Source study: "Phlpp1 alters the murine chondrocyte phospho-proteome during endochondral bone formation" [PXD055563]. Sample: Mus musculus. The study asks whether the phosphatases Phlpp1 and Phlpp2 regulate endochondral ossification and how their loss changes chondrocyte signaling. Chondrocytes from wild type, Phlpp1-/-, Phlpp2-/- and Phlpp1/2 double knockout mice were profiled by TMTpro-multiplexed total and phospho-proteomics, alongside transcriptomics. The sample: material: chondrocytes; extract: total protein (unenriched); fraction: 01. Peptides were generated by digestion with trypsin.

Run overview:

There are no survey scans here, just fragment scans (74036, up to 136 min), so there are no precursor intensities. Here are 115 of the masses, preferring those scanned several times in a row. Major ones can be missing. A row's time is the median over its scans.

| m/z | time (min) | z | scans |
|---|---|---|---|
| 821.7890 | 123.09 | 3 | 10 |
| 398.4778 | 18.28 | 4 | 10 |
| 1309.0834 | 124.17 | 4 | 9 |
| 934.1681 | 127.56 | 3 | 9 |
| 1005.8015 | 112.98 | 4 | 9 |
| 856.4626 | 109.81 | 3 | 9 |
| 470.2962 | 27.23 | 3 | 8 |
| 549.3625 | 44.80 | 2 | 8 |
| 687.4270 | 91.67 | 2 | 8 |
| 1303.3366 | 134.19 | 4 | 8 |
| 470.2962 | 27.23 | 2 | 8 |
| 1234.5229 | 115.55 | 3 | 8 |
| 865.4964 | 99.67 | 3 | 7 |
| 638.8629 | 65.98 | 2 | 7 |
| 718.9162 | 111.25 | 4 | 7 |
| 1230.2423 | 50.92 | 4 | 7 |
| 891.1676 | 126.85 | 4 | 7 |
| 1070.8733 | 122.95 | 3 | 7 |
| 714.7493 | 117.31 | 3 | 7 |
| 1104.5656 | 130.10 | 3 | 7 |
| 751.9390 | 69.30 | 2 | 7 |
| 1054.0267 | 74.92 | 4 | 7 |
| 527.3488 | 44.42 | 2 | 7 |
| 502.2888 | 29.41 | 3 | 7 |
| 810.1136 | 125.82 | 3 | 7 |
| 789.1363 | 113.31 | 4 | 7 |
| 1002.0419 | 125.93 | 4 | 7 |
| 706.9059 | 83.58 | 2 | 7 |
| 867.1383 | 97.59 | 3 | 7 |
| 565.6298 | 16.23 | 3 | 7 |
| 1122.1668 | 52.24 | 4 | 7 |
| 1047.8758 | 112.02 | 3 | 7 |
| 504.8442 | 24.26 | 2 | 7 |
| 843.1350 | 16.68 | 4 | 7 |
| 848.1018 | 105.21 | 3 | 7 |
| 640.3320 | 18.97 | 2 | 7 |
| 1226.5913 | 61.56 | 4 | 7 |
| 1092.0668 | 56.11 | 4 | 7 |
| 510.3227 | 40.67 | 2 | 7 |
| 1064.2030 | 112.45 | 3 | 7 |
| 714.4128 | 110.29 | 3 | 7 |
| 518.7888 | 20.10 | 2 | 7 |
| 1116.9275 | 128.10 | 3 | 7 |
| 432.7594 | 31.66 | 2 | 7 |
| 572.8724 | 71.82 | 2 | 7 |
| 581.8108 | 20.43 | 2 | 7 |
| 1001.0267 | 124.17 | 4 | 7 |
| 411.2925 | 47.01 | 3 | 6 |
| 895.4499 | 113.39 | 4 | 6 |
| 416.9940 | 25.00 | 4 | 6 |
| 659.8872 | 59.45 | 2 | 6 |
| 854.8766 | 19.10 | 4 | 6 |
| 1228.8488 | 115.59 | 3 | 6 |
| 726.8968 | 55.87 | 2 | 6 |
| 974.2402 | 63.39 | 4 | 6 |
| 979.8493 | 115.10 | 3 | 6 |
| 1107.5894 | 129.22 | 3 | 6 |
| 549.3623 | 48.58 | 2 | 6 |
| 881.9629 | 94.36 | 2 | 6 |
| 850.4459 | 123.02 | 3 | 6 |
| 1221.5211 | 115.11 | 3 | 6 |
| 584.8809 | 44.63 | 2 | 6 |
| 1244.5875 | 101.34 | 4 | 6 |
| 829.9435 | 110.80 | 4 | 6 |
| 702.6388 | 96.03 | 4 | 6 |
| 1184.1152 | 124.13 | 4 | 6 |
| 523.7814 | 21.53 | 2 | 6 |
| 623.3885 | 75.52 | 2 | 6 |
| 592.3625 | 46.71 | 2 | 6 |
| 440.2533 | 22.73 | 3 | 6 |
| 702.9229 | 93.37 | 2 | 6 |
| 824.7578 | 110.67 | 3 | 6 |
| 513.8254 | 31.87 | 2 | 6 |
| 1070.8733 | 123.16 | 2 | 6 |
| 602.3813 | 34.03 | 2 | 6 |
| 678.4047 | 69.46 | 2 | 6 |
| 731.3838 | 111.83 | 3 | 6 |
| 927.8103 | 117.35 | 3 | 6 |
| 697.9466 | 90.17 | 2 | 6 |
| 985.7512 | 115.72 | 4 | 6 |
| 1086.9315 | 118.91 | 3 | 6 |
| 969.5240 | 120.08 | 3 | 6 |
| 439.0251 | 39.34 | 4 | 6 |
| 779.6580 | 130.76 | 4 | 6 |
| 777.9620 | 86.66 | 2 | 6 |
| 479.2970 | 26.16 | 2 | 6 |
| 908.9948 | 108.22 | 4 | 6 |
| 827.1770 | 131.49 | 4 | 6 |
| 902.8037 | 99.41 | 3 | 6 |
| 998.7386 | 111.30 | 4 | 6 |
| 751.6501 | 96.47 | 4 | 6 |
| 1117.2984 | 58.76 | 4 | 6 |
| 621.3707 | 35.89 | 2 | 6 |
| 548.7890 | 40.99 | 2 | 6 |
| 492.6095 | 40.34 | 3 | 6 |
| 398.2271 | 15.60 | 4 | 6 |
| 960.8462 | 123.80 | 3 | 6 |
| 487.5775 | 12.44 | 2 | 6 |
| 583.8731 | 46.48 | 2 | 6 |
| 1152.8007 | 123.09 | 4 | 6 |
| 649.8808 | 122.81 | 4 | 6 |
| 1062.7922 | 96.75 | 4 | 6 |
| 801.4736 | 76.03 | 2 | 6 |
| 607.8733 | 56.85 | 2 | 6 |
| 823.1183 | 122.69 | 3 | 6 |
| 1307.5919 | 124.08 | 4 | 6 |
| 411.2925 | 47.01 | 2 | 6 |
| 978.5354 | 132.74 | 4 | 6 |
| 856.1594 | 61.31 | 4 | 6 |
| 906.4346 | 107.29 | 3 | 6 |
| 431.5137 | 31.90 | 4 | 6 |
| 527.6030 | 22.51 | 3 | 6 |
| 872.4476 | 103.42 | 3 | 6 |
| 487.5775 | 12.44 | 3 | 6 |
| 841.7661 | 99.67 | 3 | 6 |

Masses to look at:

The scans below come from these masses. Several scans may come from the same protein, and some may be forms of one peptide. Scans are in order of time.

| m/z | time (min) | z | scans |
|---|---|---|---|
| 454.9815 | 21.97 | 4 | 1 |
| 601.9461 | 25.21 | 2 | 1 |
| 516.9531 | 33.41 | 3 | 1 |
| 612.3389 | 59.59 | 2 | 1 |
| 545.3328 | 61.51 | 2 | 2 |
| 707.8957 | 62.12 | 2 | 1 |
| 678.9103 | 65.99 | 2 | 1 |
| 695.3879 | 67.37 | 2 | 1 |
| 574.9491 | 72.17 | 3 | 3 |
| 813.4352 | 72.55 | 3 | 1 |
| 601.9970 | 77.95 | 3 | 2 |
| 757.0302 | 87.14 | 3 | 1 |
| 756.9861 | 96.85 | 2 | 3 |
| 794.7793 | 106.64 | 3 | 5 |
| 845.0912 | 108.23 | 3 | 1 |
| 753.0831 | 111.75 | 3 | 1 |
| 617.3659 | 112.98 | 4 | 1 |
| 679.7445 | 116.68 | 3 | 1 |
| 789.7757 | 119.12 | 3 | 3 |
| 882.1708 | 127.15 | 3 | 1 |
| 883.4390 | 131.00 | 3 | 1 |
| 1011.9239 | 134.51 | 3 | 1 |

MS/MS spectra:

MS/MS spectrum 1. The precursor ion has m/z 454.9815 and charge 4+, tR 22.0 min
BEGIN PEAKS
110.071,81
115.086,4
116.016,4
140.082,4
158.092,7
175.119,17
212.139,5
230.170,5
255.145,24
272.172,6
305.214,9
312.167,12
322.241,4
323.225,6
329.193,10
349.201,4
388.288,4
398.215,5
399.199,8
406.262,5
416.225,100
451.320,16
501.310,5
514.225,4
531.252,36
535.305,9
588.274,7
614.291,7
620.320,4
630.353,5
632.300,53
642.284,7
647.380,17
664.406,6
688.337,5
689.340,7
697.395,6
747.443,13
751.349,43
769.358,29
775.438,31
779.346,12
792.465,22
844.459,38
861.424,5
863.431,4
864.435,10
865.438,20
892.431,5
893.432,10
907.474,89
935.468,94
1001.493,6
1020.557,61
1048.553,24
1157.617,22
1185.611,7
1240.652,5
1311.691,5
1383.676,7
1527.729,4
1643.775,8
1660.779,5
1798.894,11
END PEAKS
Annotation: y1 at 175.119; y2 at 272.172; y3 at 329.193; y4 at 416.225; y5 at 531.252; y6 at 632.300; y7 at 769.358; b3 at 647.380; b4 at 775.438; b5 at 935.468; b6 at 1048.553; b7 at 1185.611; y1-NH3 at 158.092; y2-NH3 at 255.145; y3-NH3 at 312.167; y4-H2O at 398.215; y4-NH3 at 399.199; y5-NH3 at 514.225; y6-H2O at 614.291; y7-H2O at 751.349; y8-H2O at 864.435; b2-NH3 at 501.310; b3-NH3 at 630.353; b9-H2O at 1383.676; b11-H2O at 1527.729; a4 at 747.443; a5 at 907.474; a6 at 1020.557; a7 at 1157.617; H immonium at 110.071; tag ion at 305.214
Call: [TMTpro]-RGEQC[Carbamidomethyl]IHTDSGPR (prob. 99%)
Source protein: Neurogenic locus notch homolog protein 2 (Notch2, O35516)

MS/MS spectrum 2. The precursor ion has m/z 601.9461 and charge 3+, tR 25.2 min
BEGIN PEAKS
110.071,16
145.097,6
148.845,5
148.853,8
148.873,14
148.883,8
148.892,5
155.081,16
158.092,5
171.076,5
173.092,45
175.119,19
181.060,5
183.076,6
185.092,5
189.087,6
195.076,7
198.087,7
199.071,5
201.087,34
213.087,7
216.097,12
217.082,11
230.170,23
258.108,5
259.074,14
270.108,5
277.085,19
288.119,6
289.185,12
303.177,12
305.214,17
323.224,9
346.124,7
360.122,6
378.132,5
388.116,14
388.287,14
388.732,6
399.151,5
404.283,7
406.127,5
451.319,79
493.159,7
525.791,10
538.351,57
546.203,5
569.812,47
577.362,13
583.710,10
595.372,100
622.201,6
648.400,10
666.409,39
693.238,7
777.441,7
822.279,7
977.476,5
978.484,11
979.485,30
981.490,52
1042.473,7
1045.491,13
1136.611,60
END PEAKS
Annotation: y1 at 451.319; y2 at 538.351; y3 at 595.372; y4 at 666.409; b2 at 201.087; b3 at 288.119; b5 at 546.203; b6 at 693.238; b7 at 822.279; y3-H2O at 577.362; y3-H2O++ at 289.185; y4-H2O at 648.400; y5-NH3 at 777.441; y5-H2O++ at 388.732; b2-H2O at 183.076; b3-H2O at 270.108; b4-H2O at 399.151; a2 at 173.092; int TS-H2O at 171.076; int TS at 189.087; int SQ-H2O at 198.087; int ES-H2O at 199.071; int SQ at 216.097; int ES at 217.082; int EM[Oxidation]-H2O at 259.074; int EM[Oxidation] at 277.085; int ESE at 346.124; int M[Oxidation]ET-H2O at 360.122; int M[Oxidation]ET at 378.132; int EEM[Oxidation]-H2O at 388.116; int EEM[Oxidation] at 406.127; int SEEM[Oxidation] at 493.159; tag ion at 305.214
Call: AESEEM[Oxidation]ETSQAGSK[TMTpro] (prob. 99%)
Source protein: Heat shock 70 kDa protein 4 (Hspa4, Q61316)

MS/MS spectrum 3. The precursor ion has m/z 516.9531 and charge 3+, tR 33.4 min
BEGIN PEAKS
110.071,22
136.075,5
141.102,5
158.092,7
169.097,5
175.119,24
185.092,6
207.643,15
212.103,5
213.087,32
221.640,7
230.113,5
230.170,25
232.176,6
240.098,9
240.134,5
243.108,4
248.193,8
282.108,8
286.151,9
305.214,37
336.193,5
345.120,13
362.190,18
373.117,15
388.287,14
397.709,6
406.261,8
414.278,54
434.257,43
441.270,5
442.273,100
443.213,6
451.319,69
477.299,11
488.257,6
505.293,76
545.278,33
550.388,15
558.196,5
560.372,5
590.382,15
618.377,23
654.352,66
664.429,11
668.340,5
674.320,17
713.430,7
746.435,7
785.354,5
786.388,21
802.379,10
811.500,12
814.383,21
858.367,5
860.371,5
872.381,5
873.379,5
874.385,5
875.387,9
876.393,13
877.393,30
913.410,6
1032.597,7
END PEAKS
Annotation: y1 at 451.319; y2 at 550.388; y3 at 664.429; b1 at 442.273; b1++ at 221.640; b3 at 654.352; b4 at 814.383; b5++ at 443.213; a1 at 414.278; a4 at 786.388; int PDC[Carbamidomethyl] at 373.117; int PDC[Carbamidomethyl]AN at 558.196; H immonium at 110.071; tag ion at 305.214
Call: [TMTpro]-HPDC[Carbamidomethyl]ANVK[TMTpro] (prob. 99%)
Source protein: E3 ubiquitin-protein ligase TRIP12 (Trip12, G5E870)

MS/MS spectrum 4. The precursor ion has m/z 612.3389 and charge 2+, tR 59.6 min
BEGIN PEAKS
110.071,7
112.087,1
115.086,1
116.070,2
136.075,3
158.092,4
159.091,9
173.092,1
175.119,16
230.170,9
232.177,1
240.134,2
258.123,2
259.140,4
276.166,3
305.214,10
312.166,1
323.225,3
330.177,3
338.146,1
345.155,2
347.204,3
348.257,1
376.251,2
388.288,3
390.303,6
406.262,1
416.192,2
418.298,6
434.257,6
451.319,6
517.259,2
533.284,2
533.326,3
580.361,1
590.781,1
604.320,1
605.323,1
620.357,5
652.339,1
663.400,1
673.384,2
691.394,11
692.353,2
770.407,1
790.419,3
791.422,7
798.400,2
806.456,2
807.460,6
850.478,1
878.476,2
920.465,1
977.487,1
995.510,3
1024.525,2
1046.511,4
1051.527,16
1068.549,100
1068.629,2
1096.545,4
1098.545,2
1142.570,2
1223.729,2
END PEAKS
Annotation: y1 at 175.119; y2 at 276.166; y3 at 347.204; y4 at 533.284; y5 at 604.320; y7 at 790.419; b1 at 434.257; b2 at 533.326; b3 at 620.357; b4 at 691.394; y1-NH3 at 158.092; y2-NH3 at 259.140; y3-NH3 at 330.177; b4-H2O at 673.384; a1 at 406.262; a4 at 663.400; int SAW at 345.155; int SAWA at 416.192; R-NH3 immonium at 112.087; W immonium at 159.091; tag ion at 305.214
Call: [TMTpro]-EVSAWATR (prob. 99%)
Source protein: Nuclear pore complex protein Nup155 (Nup155, Q99P88)

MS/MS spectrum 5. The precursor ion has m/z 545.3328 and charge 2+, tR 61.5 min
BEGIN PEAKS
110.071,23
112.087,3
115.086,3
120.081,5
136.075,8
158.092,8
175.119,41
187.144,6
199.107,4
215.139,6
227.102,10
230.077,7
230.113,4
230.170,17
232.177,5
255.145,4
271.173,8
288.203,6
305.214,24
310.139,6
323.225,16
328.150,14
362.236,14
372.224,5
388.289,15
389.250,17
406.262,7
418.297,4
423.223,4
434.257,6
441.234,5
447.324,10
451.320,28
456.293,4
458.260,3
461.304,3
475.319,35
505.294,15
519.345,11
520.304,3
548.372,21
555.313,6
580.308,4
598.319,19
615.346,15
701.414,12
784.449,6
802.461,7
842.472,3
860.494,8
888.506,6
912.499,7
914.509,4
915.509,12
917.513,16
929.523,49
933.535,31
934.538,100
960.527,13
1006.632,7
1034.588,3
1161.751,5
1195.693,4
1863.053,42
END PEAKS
Annotation: y1 at 175.119; y2 at 288.203; y3 at 389.250; y5 at 615.346; b1 at 362.236; b2 at 475.319; b4 at 701.414; b5 at 802.461; y1-NH3 at 158.092; y2-NH3 at 271.173; y3-NH3 at 372.224; y5-NH3 at 598.319; b5-H2O at 784.449; a2 at 447.324; int PET-H2O at 310.139; int PET at 328.150; int IPET at 441.234; R-NH3 immonium at 112.087; tag ion at 305.214
Call: [TMTpro]-GIPETLR (prob. 98%)
Source protein: TBC1 domain family member 8B (Tbc1d8b, A3KGB4)

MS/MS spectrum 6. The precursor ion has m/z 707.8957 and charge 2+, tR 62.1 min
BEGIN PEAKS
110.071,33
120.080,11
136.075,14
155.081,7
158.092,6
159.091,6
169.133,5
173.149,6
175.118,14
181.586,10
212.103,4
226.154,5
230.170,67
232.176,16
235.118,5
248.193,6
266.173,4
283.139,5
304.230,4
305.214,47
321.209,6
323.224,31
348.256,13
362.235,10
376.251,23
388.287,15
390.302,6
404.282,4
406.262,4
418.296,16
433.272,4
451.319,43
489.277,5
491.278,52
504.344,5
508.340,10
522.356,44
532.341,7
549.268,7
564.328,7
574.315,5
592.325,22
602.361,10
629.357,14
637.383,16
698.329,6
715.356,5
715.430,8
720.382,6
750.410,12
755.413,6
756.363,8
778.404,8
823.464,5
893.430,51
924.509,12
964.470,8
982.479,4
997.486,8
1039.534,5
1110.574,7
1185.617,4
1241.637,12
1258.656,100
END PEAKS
Annotation: y1 at 451.319; y2 at 522.356; y3 at 637.383; y4 at 823.464; y5 at 924.509; y6 at 1039.534; b1 at 376.251; b2 at 491.278; b3 at 592.325; b4 at 778.404; b5 at 893.430; b6 at 964.470; y2-H2O at 504.344; b3-H2O at 574.315; a1 at 348.256; a3 at 564.328; a4 at 750.410; W immonium at 159.091; tag ion at 305.214
Call: [TMTpro]-ADTWDAK[TMTpro] (prob. 99%)
Source protein: E3 ubiquitin-protein ligase TRIP12 (Trip12, G5E870)

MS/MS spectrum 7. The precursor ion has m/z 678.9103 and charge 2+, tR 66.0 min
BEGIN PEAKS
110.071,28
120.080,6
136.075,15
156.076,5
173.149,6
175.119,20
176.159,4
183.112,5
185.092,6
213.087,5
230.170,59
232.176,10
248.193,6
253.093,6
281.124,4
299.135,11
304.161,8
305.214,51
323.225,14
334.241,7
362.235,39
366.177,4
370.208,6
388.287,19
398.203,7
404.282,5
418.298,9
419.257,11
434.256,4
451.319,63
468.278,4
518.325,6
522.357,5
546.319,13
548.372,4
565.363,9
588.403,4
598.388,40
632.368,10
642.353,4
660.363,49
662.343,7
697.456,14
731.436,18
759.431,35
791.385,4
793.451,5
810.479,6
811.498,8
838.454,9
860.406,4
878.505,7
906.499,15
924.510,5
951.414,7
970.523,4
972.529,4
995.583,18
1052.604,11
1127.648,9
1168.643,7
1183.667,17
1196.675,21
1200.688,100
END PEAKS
Annotation: y1 at 451.319; y2 at 598.388; y3 at 697.456; y4 at 811.498; y6 at 995.583; b1 at 362.235; b3 at 546.319; b4 at 660.363; b5 at 759.431; b6 at 906.499; b4-H2O at 642.353; a1 at 334.241; a3 at 518.325; a4 at 632.368; a5 at 731.436; a6 at 878.505; int PSN-H2O at 281.124; int PSN at 299.135; int PSNV at 398.203; F immonium at 120.080; tag ion at 305.214
Call: [TMTpro]-GPSNVFK[TMTpro] (prob. 99%)
Source protein: Exosome RNA helicase MTR4 (Mtrex, Q9CZU3)

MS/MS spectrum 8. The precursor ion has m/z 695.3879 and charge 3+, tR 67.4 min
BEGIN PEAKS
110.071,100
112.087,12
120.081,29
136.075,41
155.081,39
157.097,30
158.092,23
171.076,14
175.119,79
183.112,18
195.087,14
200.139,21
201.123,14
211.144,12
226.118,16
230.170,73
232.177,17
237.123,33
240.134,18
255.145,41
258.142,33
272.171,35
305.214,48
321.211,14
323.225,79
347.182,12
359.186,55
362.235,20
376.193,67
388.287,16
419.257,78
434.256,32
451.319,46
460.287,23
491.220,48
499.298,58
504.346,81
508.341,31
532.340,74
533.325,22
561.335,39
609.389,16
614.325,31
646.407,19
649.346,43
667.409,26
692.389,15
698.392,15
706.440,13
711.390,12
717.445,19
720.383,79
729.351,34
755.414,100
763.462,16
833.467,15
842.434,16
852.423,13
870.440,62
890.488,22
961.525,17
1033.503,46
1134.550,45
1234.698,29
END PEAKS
Annotation: y1 at 175.119; y3 at 376.193; y4 at 491.220; b1 at 434.256; b2 at 533.325; b3 at 646.407; b4 at 717.445; y1-NH3 at 158.092; R-NH3 immonium at 112.087; tag ion at 305.214
Call: [TMTpro]-EVLAIDK[TMTpro]TDDSNR (prob. 90%)
Source protein: TBC1 domain family member 8B (Tbc1d8b, A3KGB4)

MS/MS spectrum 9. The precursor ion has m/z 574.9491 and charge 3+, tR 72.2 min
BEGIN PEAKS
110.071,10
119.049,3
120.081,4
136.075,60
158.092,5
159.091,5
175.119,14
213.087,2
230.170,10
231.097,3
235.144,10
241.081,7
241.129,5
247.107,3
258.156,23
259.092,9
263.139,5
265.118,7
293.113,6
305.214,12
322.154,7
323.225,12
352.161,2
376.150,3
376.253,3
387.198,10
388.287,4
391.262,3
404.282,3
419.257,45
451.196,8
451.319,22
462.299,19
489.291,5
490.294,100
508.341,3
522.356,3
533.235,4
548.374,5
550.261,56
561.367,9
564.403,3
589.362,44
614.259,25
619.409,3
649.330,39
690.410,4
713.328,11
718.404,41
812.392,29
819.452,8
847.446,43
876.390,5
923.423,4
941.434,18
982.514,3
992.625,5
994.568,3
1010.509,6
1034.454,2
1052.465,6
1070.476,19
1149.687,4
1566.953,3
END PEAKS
Annotation: y1 at 175.119; y2 at 322.154; y3 at 451.196; y4 at 614.259; y5 at 713.328; y6 at 876.390; b1 at 419.257; b2 at 490.294; b3 at 589.362; b4 at 718.404; b5 at 847.446; b6 at 1010.509; y1-NH3 at 158.092; y2-CH4SO at 258.156; y3-CH4SO at 387.198; y4-CH4SO at 550.261; y5-CH4SO at 649.330; y6-CH4SO at 812.392; y7-CH4SO at 941.434; y8-CH4SO at 1070.476; a1 at 391.262; a2 at 462.299; a3 at 561.367; a4 at 690.410; a5 at 819.452; a6 at 982.514; int EE-CO at 231.097; int YV-CO at 235.144; int EE-H2O at 241.081; int EE at 259.092; int YV at 263.139; int EY-CO at 265.118; int EY at 293.113; Y immonium at 136.075; tag ion at 305.214
Call: [TMTpro]-NAVEEYVYEM[Oxidation]R (prob. 99%)
Source protein: Heat shock 70 kDa protein 4 (Hspa4, Q61316)

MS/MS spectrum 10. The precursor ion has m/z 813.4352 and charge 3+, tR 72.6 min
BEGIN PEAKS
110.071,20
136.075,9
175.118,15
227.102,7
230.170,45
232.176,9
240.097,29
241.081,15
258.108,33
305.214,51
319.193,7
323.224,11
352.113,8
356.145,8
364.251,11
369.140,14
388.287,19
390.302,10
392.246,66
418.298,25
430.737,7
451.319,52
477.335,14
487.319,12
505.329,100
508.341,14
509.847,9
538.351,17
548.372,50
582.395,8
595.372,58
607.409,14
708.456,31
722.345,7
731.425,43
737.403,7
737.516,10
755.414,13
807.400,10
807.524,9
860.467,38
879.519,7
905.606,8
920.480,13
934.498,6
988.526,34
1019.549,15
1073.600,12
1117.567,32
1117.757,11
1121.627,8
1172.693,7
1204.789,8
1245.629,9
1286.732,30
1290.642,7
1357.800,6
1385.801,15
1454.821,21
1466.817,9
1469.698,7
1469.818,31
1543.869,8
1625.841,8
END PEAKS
Annotation: y1 at 451.319; y2 at 538.351; y3 at 595.372; y4 at 708.456; y5 at 807.524; b1 at 392.246; b2 at 505.329; b4 at 731.425; b5 at 860.467; b6 at 988.526; b7 at 1117.567; b8 at 1245.629; b2-H2O at 487.319; a1 at 364.251; a2 at 477.335; int PE at 227.102; int EQ-H2O at 240.097; int EQ at 258.108; int PEE at 356.145; tag ion at 305.214
Call: [TMTpro]-SLPEEQEQEQEVIGSK[TMTpro] (prob. 99%)
Source protein: Neurogenic locus notch homolog protein 2 (Notch2, O35516)

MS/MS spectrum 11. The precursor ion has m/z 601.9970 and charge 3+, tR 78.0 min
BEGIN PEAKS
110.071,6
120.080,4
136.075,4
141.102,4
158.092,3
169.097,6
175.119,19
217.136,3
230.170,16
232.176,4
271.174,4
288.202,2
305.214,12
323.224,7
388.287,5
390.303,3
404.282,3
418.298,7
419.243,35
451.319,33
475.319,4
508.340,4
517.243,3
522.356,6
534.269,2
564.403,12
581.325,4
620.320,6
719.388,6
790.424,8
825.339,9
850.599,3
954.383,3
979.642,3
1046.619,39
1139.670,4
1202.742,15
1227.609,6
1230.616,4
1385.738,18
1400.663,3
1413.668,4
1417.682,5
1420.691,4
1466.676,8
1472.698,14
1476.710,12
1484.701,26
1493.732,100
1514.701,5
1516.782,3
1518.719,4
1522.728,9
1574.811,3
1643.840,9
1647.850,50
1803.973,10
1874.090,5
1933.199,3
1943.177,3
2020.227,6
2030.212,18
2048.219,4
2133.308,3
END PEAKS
Annotation: y1 at 175.119; y2 at 288.202; y3 at 419.243; y4 at 534.269; y6 at 825.339; y7 at 954.383; b1 at 418.298; b2 at 850.599; b3 at 979.642; b4 at 1139.670; b6 at 1385.738; b7 at 1516.782; y1-NH3 at 158.092; y2-NH3 at 271.174; y4-NH3 at 517.243; a1 at 390.303; precursor at 1803.973; tag ion at 305.214
Call: [TMTpro]-LK[TMTpro]EC[Carbamidomethyl]MDMLR (prob. 99%)
Source protein: Glutaminase kidney isoform, mitochondrial (Gls, D3Z7P3)

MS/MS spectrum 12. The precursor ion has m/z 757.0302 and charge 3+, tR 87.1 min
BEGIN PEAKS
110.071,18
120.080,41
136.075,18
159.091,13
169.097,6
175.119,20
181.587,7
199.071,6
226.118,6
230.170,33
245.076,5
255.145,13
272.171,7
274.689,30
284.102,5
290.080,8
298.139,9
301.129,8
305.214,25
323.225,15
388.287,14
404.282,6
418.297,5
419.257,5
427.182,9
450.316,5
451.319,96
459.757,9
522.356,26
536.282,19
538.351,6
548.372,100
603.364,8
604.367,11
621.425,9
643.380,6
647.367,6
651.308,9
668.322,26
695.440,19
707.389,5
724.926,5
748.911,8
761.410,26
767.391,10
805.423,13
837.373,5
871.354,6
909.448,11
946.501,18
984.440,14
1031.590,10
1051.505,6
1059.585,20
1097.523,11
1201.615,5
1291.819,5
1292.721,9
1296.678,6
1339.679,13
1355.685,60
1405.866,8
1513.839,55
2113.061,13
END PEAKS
Annotation: y1 at 451.319; y2 at 548.372; y2++ at 274.689; y3 at 695.440; b2 at 301.129; b8 at 871.354; b9 at 984.440; b2-NH3 at 284.102; int PAE at 298.139; int PAEE at 427.182; F immonium at 120.080; W immonium at 159.091; tag ion at 305.214
Call: WNSPAEEGLSDC[Carbamidomethyl]EVFPK[TMTpro] (prob. 90%)
Source protein: Heat shock 70 kDa protein 4 (Hspa4, Q61316)

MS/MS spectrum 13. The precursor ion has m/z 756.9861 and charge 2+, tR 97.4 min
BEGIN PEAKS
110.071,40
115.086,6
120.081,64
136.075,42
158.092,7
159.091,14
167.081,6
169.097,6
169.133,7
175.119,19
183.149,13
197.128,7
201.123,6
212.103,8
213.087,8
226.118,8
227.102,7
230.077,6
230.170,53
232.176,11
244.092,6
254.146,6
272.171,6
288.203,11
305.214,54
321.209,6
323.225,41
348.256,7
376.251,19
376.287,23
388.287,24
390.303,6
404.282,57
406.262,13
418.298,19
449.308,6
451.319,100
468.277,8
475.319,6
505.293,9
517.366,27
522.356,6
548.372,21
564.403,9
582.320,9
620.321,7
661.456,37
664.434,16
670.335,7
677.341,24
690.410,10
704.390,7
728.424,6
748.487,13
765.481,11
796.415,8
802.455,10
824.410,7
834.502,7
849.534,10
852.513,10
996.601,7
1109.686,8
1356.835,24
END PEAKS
Annotation: y1 at 451.319; y2 at 564.403; y3 at 661.456; y4 at 748.487; y5 at 849.534; y6 at 996.601; y7 at 1109.686; b1 at 404.282; b2 at 517.366; b3 at 664.434; b4 at 765.481; b5 at 852.513; b5-H2O at 834.502; a1 at 376.287; F immonium at 120.081; tag ion at 305.214
Call: [TMTpro]-VIFTSPIK[TMTpro] (prob. 99%)
Source protein: Exosome RNA helicase MTR4 (Mtrex, Q9CZU3)

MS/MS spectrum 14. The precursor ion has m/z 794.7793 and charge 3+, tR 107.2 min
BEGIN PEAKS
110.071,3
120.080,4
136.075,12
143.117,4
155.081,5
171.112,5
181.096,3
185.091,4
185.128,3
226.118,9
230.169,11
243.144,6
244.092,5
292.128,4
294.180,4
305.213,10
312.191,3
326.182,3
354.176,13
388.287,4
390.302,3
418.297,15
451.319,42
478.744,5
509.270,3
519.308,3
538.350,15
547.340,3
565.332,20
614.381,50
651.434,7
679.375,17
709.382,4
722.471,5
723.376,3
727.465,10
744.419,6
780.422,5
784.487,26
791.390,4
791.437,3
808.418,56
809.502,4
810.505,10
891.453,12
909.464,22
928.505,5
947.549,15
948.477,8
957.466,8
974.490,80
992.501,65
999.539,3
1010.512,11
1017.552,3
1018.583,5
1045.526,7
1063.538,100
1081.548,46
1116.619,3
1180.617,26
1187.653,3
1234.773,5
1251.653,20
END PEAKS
Annotation: y1 at 451.319; y2 at 614.381; y3 at 727.465; y4 at 784.487; y5 at 947.549; y6 at 1018.583; b1 at 418.297; b2 at 565.332; b3 at 679.375; b4 at 808.418; b5 at 909.464; b6 at 1010.512; b7 at 1081.548; b8 at 1180.617; b9 at 1251.653; b4-CH4SO at 744.419; b4-NH3 at 791.390; b5-H2O at 891.453; b6-H2O at 992.501; b7-CH4SO at 1017.552; b7-H2O at 1063.538; b8-CH4SO at 1116.619; b9-CH4SO at 1187.653; a1 at 390.302; a4 at 780.422; int AV-CO at 143.117; int AV at 171.112; int AL at 185.128; int NE at 244.092; int AYG at 292.128; Y immonium at 136.075; tag ion at 305.213
Call: [TMTpro]-LM[Oxidation]NETTAVALAYGIYK[TMTpro] (prob. 99%)
Source protein: Heat shock 70 kDa protein 4 (Hspa4, Q61316) (or a close relative)

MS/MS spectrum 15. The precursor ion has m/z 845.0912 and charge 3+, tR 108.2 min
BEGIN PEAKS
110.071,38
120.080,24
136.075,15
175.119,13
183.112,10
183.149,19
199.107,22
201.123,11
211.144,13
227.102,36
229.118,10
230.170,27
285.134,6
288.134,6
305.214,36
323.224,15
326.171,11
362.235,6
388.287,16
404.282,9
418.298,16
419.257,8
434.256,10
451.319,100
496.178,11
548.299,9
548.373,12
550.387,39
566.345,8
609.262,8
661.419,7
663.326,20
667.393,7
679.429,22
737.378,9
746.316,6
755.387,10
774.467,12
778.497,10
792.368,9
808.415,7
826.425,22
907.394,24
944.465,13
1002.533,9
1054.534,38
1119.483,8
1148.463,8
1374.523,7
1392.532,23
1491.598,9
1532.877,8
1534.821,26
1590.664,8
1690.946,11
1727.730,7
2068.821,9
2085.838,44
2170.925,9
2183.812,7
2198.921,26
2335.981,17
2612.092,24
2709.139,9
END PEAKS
Annotation: y1 at 451.319; y2 at 566.345; y3 at 667.393; b1 at 434.256; b4 at 755.387; b5 at 826.425; b7 at 1054.534; b4-H2O at 737.378; b5-H2O at 808.415; F immonium at 120.080; Y immonium at 136.075; tag ion at 305.214
Call: [TMTpro]-EFSSAIDIMYNGSFTDK[TMTpro] (prob. 85%); none of these (prob. 15%)
Source protein: TBC1 domain family member 8B (Tbc1d8b, A3KGB4)

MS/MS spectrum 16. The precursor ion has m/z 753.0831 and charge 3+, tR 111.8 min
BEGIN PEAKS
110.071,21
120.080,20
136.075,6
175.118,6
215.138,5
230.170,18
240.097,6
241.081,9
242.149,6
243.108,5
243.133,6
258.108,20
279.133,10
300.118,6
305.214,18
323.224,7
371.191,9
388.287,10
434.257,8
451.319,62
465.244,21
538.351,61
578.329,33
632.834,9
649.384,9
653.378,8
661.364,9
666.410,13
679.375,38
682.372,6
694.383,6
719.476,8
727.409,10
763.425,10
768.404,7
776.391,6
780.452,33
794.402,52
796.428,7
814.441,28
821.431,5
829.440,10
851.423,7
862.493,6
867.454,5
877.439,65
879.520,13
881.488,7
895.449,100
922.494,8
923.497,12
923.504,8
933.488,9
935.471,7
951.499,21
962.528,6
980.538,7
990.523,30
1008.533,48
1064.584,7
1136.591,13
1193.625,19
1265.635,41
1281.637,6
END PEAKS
Annotation: y1 at 451.319; y2 at 538.351; y3 at 666.410; y4 at 780.452; y5 at 879.520; b1 at 465.244; b2 at 578.329; b3 at 679.375; b4 at 794.402; b5 at 895.449; b6 at 1008.533; b7 at 1136.591; b8 at 1265.635; y3-NH3 at 649.384; y4-NH3 at 763.425; y5-NH3 at 862.493; b3-H2O at 661.364; b4-H2O at 776.391; b5-H2O at 877.439; b6-H2O at 990.523; a5 at 867.454; a6 at 980.538; int IT at 215.138; int QE-H2O at 240.097; int LQ at 242.149; int NQ at 243.108; int EL at 243.133; int QE at 258.108; int LQE at 371.191; tag ion at 305.214
Call: [TMTpro]-C[Carbamidomethyl]ITDTLQELVNQSK[TMTpro] (prob. 99%)
Source protein: Nuclear pore complex protein Nup155 (Nup155, Q99P88)

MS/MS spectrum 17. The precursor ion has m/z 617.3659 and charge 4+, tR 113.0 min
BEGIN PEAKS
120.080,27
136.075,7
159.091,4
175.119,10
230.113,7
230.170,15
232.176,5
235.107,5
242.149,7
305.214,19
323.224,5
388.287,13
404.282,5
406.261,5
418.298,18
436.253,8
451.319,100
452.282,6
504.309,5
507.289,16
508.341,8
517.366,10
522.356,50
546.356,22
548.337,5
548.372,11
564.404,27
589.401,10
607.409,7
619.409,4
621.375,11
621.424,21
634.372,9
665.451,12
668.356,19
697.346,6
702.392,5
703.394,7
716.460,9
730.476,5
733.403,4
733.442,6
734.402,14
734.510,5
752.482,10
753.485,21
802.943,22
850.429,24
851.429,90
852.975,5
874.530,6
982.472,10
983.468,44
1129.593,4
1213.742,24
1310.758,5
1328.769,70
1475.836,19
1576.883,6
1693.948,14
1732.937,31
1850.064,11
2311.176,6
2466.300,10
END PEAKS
Annotation: y1 at 451.319; y2 at 522.356; y3 at 621.424; y4 at 734.510; b1 at 452.282; b3 at 668.356; b5 at 1213.742; b6 at 1328.769; b7 at 1475.836; b8++ at 802.943; b9 at 1732.937; b6-H2O at 1310.758; F immonium at 120.080; tag ion at 305.214
Call: [TMTpro]-FSELK[TMTpro]DFEQLVAK[TMTpro] (prob. 99%)
Source protein: TBC1 domain family member 8B (Tbc1d8b, A3KGB4)

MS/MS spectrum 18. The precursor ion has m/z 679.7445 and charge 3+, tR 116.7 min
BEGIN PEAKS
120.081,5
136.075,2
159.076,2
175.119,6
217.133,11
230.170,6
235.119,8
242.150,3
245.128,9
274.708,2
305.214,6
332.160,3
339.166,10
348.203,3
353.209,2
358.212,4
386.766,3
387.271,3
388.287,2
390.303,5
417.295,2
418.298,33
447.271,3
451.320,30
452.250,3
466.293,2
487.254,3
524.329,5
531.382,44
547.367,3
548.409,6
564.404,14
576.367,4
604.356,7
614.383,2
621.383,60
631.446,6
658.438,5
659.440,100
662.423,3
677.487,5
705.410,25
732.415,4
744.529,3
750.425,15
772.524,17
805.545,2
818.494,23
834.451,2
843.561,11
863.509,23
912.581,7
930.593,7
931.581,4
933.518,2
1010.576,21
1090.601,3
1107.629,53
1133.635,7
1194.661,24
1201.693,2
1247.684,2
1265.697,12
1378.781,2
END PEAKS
Annotation: y1 at 175.119; y3 at 387.271; y4 at 524.329; y5 at 621.383; y6 at 750.425; y7 at 863.509; y8 at 1010.576; y9 at 1107.629; y10 at 1194.661; y11 at 1265.697; y12 at 1378.781; b1 at 418.298; b2 at 531.382; b3 at 659.440; b4 at 772.524; b5 at 843.561; b6 at 930.593; y5-NH3 at 604.356; y6-H2O at 732.415; y9-NH3 at 1090.601; y11-H2O at 1247.684; b6-H2O at 912.581; a1 at 390.303; a3 at 631.446; a4 at 744.529; int AS at 159.076; int PF-CO at 217.133; int PH at 235.119; int LQ at 242.150; int PF at 245.128; int SPF at 332.160; int PHL at 348.203; int PFL at 358.212; int PHLV at 447.271; int PFLE at 487.254; F immonium at 120.081; tag ion at 305.214
Call: [TMTpro]-LLQIASPFLEPHLVR (prob. 99%)
Source protein: Nuclear pore complex protein Nup155 (Nup155, Q99P88)

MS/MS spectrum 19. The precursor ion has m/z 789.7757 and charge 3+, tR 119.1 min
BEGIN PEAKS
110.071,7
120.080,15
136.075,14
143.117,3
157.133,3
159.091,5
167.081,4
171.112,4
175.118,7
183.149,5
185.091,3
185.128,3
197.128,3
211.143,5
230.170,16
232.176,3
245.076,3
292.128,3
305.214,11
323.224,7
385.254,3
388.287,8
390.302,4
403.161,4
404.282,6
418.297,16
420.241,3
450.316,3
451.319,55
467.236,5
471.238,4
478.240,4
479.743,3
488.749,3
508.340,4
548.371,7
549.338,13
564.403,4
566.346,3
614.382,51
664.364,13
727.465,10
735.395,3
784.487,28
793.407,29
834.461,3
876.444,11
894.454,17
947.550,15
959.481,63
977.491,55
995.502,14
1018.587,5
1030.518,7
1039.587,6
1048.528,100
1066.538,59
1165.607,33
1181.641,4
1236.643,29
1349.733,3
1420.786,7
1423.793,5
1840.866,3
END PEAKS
Compared with scan 14, this peptide measures about 15.01 Da lighter. The peaks in common include scan 14's b1, y1, y2, y3, y4, y5 and y6. Moved by the same mass: that scan's b3 to 664.364, b4 to 793.407, b5 to 894.454, b6 to 995.502, b7 to 1066.538.
Annotation: y1 at 451.319; y2 at 614.382; y3 at 727.465; y4 at 784.487; y5 at 947.550; y6 at 1018.587; b1 at 418.297; b2 at 549.338; b3 at 664.364; b4 at 793.407; b5 at 894.454; b6 at 995.502; b7 at 1066.538; b8 at 1165.607; b9 at 1236.643; b10 at 1349.733; b5-H2O at 876.444; b6-H2O at 977.491; b7-H2O at 1048.528; a1 at 390.302; int AV-CO at 143.117; int AL-CO at 157.133; int AV at 171.112; int AL at 185.128; int N[Deamidated]E at 245.076; int AYG at 292.128; Y immonium at 136.075; tag ion at 305.214
Call: [TMTpro]-LMN[Deamidated]ETTAVALAYGIYK[TMTpro] (prob. 99%)
Source protein: Heat shock 70 kDa protein 4 (Hspa4, Q61316) (or a close relative)

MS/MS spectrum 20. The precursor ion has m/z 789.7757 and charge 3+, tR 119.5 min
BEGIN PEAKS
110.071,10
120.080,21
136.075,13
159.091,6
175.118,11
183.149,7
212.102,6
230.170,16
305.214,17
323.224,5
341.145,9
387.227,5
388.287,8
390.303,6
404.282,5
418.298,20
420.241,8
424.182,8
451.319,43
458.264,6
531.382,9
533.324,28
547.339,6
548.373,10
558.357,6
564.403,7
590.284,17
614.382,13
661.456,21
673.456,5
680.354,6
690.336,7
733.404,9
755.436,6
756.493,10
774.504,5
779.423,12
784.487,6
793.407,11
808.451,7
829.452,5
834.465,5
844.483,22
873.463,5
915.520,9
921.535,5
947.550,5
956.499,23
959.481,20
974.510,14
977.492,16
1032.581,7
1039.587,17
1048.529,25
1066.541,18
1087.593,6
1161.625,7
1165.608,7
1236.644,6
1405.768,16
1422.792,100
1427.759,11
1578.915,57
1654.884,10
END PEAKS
Same precursor as scan 19 and at about the same time. The peaks in common include that scan's b4, b7, b8, b9, y1, y2, y4 and y5.
Annotation: y1 at 451.319; y2 at 614.382; y4 at 784.487; y5 at 947.550; b1 at 418.298; b4 at 793.407; b7 at 1066.541; b8 at 1165.608; b9 at 1236.644; b6-H2O at 977.492; b7-H2O at 1048.529; a1 at 390.303; Y immonium at 136.075; tag ion at 305.214
Call: [TMTpro]-LMN[Deamidated]ETTAVALAYGIYK[TMTpro] (prob. 90%)
Source protein: Heat shock 70 kDa protein 4 (Hspa4, Q61316) (or a close relative)

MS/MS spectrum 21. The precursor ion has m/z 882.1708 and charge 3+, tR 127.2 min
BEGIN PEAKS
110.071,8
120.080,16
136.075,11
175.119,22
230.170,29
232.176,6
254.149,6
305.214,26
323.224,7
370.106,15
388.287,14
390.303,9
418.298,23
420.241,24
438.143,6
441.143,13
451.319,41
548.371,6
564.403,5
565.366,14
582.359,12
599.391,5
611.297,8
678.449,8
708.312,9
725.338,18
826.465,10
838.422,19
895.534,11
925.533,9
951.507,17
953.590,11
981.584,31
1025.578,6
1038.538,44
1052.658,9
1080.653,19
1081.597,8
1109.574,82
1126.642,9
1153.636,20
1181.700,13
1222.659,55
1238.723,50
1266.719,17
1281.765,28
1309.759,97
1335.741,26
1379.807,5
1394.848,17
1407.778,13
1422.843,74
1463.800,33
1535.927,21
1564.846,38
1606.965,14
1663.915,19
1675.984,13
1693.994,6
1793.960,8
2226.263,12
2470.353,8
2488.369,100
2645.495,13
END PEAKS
Annotation: y1 at 175.119; y4 at 611.297; y5 at 725.338; y6 at 838.422; y7 at 951.507; y8 at 1038.538; y9 at 1109.574; y10 at 1222.659; y11 at 1335.741; y13 at 1463.800; y14 at 1564.846; y15 at 1663.915; b1 at 420.241; b3 at 981.584; b4 at 1080.653; b5 at 1181.700; b6 at 1238.723; b7 at 1309.759; b8 at 1422.843; b9 at 1535.927; b10 at 1606.965; b11 at 1693.994; y5-NH3 at 708.312; b11-H2O at 1675.984; b12-NH3++ at 895.534; a3 at 953.590; a4 at 1052.658; a7 at 1281.765; a8 at 1394.848; int NC[Carbamidomethyl]Y at 438.143; Y immonium at 136.075; tag ion at 305.214
Call: [TMTpro]-DK[TMTpro]EVTGALIASLINC[Carbamidomethyl]YIR (prob. 99%)
Source protein: Nuclear pore complex protein Nup155 (Nup155, Q99P88)

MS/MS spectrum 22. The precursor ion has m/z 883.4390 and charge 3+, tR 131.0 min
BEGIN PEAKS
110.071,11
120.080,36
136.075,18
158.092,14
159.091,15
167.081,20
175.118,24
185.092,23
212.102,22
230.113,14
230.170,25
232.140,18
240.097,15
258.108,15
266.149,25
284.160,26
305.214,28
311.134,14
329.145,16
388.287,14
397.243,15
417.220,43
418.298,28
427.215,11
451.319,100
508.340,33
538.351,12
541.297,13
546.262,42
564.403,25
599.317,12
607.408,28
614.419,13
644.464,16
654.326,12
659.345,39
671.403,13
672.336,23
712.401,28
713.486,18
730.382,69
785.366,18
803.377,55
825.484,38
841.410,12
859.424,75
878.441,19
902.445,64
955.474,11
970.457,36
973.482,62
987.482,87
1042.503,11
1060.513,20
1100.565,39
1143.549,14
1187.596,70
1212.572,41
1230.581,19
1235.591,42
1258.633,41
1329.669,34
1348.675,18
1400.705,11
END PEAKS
Annotation: y1 at 175.118; y2 at 232.140; y4 at 417.220; y5 at 546.262; y6 at 659.345; y7 at 730.382; y8 at 859.424; y9 at 987.482; y10 at 1100.565; y11 at 1187.596; y12 at 1258.633; y13 at 1329.669; y14 at 1400.705; b2 at 185.092; b3 at 284.160; b4 at 397.243; b6 at 541.297; b7 at 672.336; b8 at 803.377; b9 at 902.445; b10 at 973.482; b11 at 1060.513; y1-NH3 at 158.092; y8-H2O at 841.410; y9-NH3 at 970.457; b2-H2O at 167.081; b3-H2O at 266.149; b7-H2O at 654.326; b8-H2O at 785.366; b10-H2O at 955.474; b11-H2O at 1042.503; b12-H2O at 1143.549; b13-H2O at 1230.581; int SAA-H2O at 212.102; int SAA at 230.113; int QE-H2O at 240.097; int QE at 258.108; int QEA-H2O at 311.134; int QEA at 329.145
Call: PSVLGSMMVASTSAAASLQEALENAGR (prob. 99%)
Source protein: Nuclear pore complex protein Nup155 (Nup155, Q99P88)

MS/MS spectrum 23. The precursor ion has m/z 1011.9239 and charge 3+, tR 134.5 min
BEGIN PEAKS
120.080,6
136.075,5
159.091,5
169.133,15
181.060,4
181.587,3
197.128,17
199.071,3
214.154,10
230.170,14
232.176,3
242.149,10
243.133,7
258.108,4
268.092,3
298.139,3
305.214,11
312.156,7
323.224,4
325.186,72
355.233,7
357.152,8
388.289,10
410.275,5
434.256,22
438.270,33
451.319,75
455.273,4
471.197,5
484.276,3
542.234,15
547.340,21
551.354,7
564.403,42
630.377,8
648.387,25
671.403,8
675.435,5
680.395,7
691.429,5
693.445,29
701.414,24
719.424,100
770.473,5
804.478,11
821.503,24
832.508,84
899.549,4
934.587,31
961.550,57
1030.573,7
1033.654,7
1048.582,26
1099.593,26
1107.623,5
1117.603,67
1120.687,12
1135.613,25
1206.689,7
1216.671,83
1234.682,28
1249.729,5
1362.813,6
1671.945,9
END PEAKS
Annotation: y1 at 451.319; y2 at 564.403; y3 at 693.445; y4 at 821.503; y5 at 934.587; y6 at 1033.654; y7 at 1120.687; y8 at 1249.729; y9 at 1362.813; b1 at 434.256; b2 at 547.340; b3 at 648.387; b4 at 719.424; b5 at 832.508; b6 at 961.550; b7 at 1048.582; b8 at 1135.613; b9 at 1234.682; b13 at 1671.945; y3-H2O at 675.435; y4-NH3 at 804.478; b3-H2O at 630.377; b4-H2O at 701.414; b7-H2O at 1030.573; b8-H2O at 1117.603; b9-H2O at 1216.671; a4 at 691.429; a8 at 1107.623; a9 at 1206.689; int VP-CO at 169.133; int VP at 197.128; int QL-CO at 214.154; int QL at 242.149; int IE at 243.133; int QE at 258.108; int PVQ at 325.186; int QLL at 355.233; int PVQL at 438.270; int QLLE at 484.276; int PVQLL at 551.354; int PVQLLE at 680.395; tag ion at 305.214
Call: [TMTpro]-EITAIESSVPVQLLESVLQELK[TMTpro] (prob. 99%)
Source protein: Nuclear pore complex protein Nup155 (Nup155, Q99P88)

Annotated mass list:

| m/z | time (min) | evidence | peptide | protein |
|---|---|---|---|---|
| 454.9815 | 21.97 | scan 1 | [TMTpro]-RGEQC[Carbamidomethyl]IHTDSGPR | Notch2 |
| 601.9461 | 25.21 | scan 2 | AESEEM[Oxidation]ETSQAGSK[TMTpro] | Hspa4 |
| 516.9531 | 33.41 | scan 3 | [TMTpro]-HPDC[Carbamidomethyl]ANVK[TMTpro] | Trip12 |
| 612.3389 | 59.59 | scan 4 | [TMTpro]-EVSAWATR | Nup155 |
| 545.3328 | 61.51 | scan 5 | [TMTpro]-GIPETLR | Tbc1d8b |
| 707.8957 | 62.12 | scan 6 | [TMTpro]-ADTWDAK[TMTpro] | Trip12 |
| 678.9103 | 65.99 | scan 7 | [TMTpro]-GPSNVFK[TMTpro] | Mtrex |
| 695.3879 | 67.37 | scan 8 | [TMTpro]-EVLAIDK[TMTpro]TDDSNR | Tbc1d8b |
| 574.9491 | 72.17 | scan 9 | [TMTpro]-NAVEEYVYEM[Oxidation]R | Hspa4 |
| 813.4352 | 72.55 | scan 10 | [TMTpro]-SLPEEQEQEQEVIGSK[TMTpro] | Notch2 |
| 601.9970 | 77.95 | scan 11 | [TMTpro]-LK[TMTpro]EC[Carbamidomethyl]MDMLR | Gls |
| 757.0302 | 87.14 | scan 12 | WNSPAEEGLSDC[Carbamidomethyl]EVFPK[TMTpro] | Hspa4 |
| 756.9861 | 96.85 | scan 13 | [TMTpro]-VIFTSPIK[TMTpro] | Mtrex |
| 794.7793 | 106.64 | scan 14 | [TMTpro]-LM[Oxidation]NETTAVALAYGIYK[TMTpro] | Hspa4 (or a close relative) |
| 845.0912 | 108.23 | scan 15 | [TMTpro]-EFSSAIDIMYNGSFTDK[TMTpro] | Tbc1d8b |
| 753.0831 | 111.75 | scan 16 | [TMTpro]-C[Carbamidomethyl]ITDTLQELVNQSK[TMTpro] | Nup155 |
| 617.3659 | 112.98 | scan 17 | [TMTpro]-FSELK[TMTpro]DFEQLVAK[TMTpro] | Tbc1d8b |
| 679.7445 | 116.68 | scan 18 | [TMTpro]-LLQIASPFLEPHLVR | Nup155 |
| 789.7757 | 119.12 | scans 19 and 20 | [TMTpro]-LMN[Deamidated]ETTAVALAYGIYK[TMTpro] | Hspa4 (or a close relative) |
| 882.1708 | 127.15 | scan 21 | [TMTpro]-DK[TMTpro]EVTGALIASLINC[Carbamidomethyl]YIR | Nup155 |
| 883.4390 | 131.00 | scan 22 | PSVLGSMMVASTSAAASLQEALENAGR | Nup155 |
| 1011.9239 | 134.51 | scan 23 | [TMTpro]-EITAIESSVPVQLLESVLQELK[TMTpro] | Nup155 |

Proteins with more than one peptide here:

- Scans 1 and 10: 2 peptides of Neurogenic locus notch homolog protein 2 (Notch2, O35516). These scans cover residues 1353-1365 and 1609-1624 of its 2473 residues.
- Scans 2, 9, 12, 14, 19 and 20: 4 peptides of Heat shock 70 kDa protein 4 (Hspa4, Q61316). These scans cover residues 170-185, 406-422, 546-559 and 620-630 of its 841 residues. 1 of the peptides could also come from a close relative.
- Scans 3 and 6: 2 peptides of E3 ubiquitin-protein ligase TRIP12 (Trip12, G5E870). These scans cover residues 1306-1313 and 1904-1910 of its 2025 residues.
- Scans 4, 16, 18, 21, 22 and 23: 6 peptides of Nuclear pore complex protein Nup155 (Nup155, Q99P88). These scans cover residues 2-28, 564-571, 694-715, 830-847, 974-987 and 1052-1066 of its 1391 residues.
- Scans 5, 8, 15 and 17: 4 peptides of TBC1 domain family member 8B (Tbc1d8b, A3KGB4). These scans cover residues 345-357, 371-383, 486-492 and 881-897 of its 1114 residues.
- Scans 7 and 13: 2 peptides of Exosome RNA helicase MTR4 (Mtrex, Q9CZU3). These scans cover residues 183-190 and 368-374 of its 1040 residues.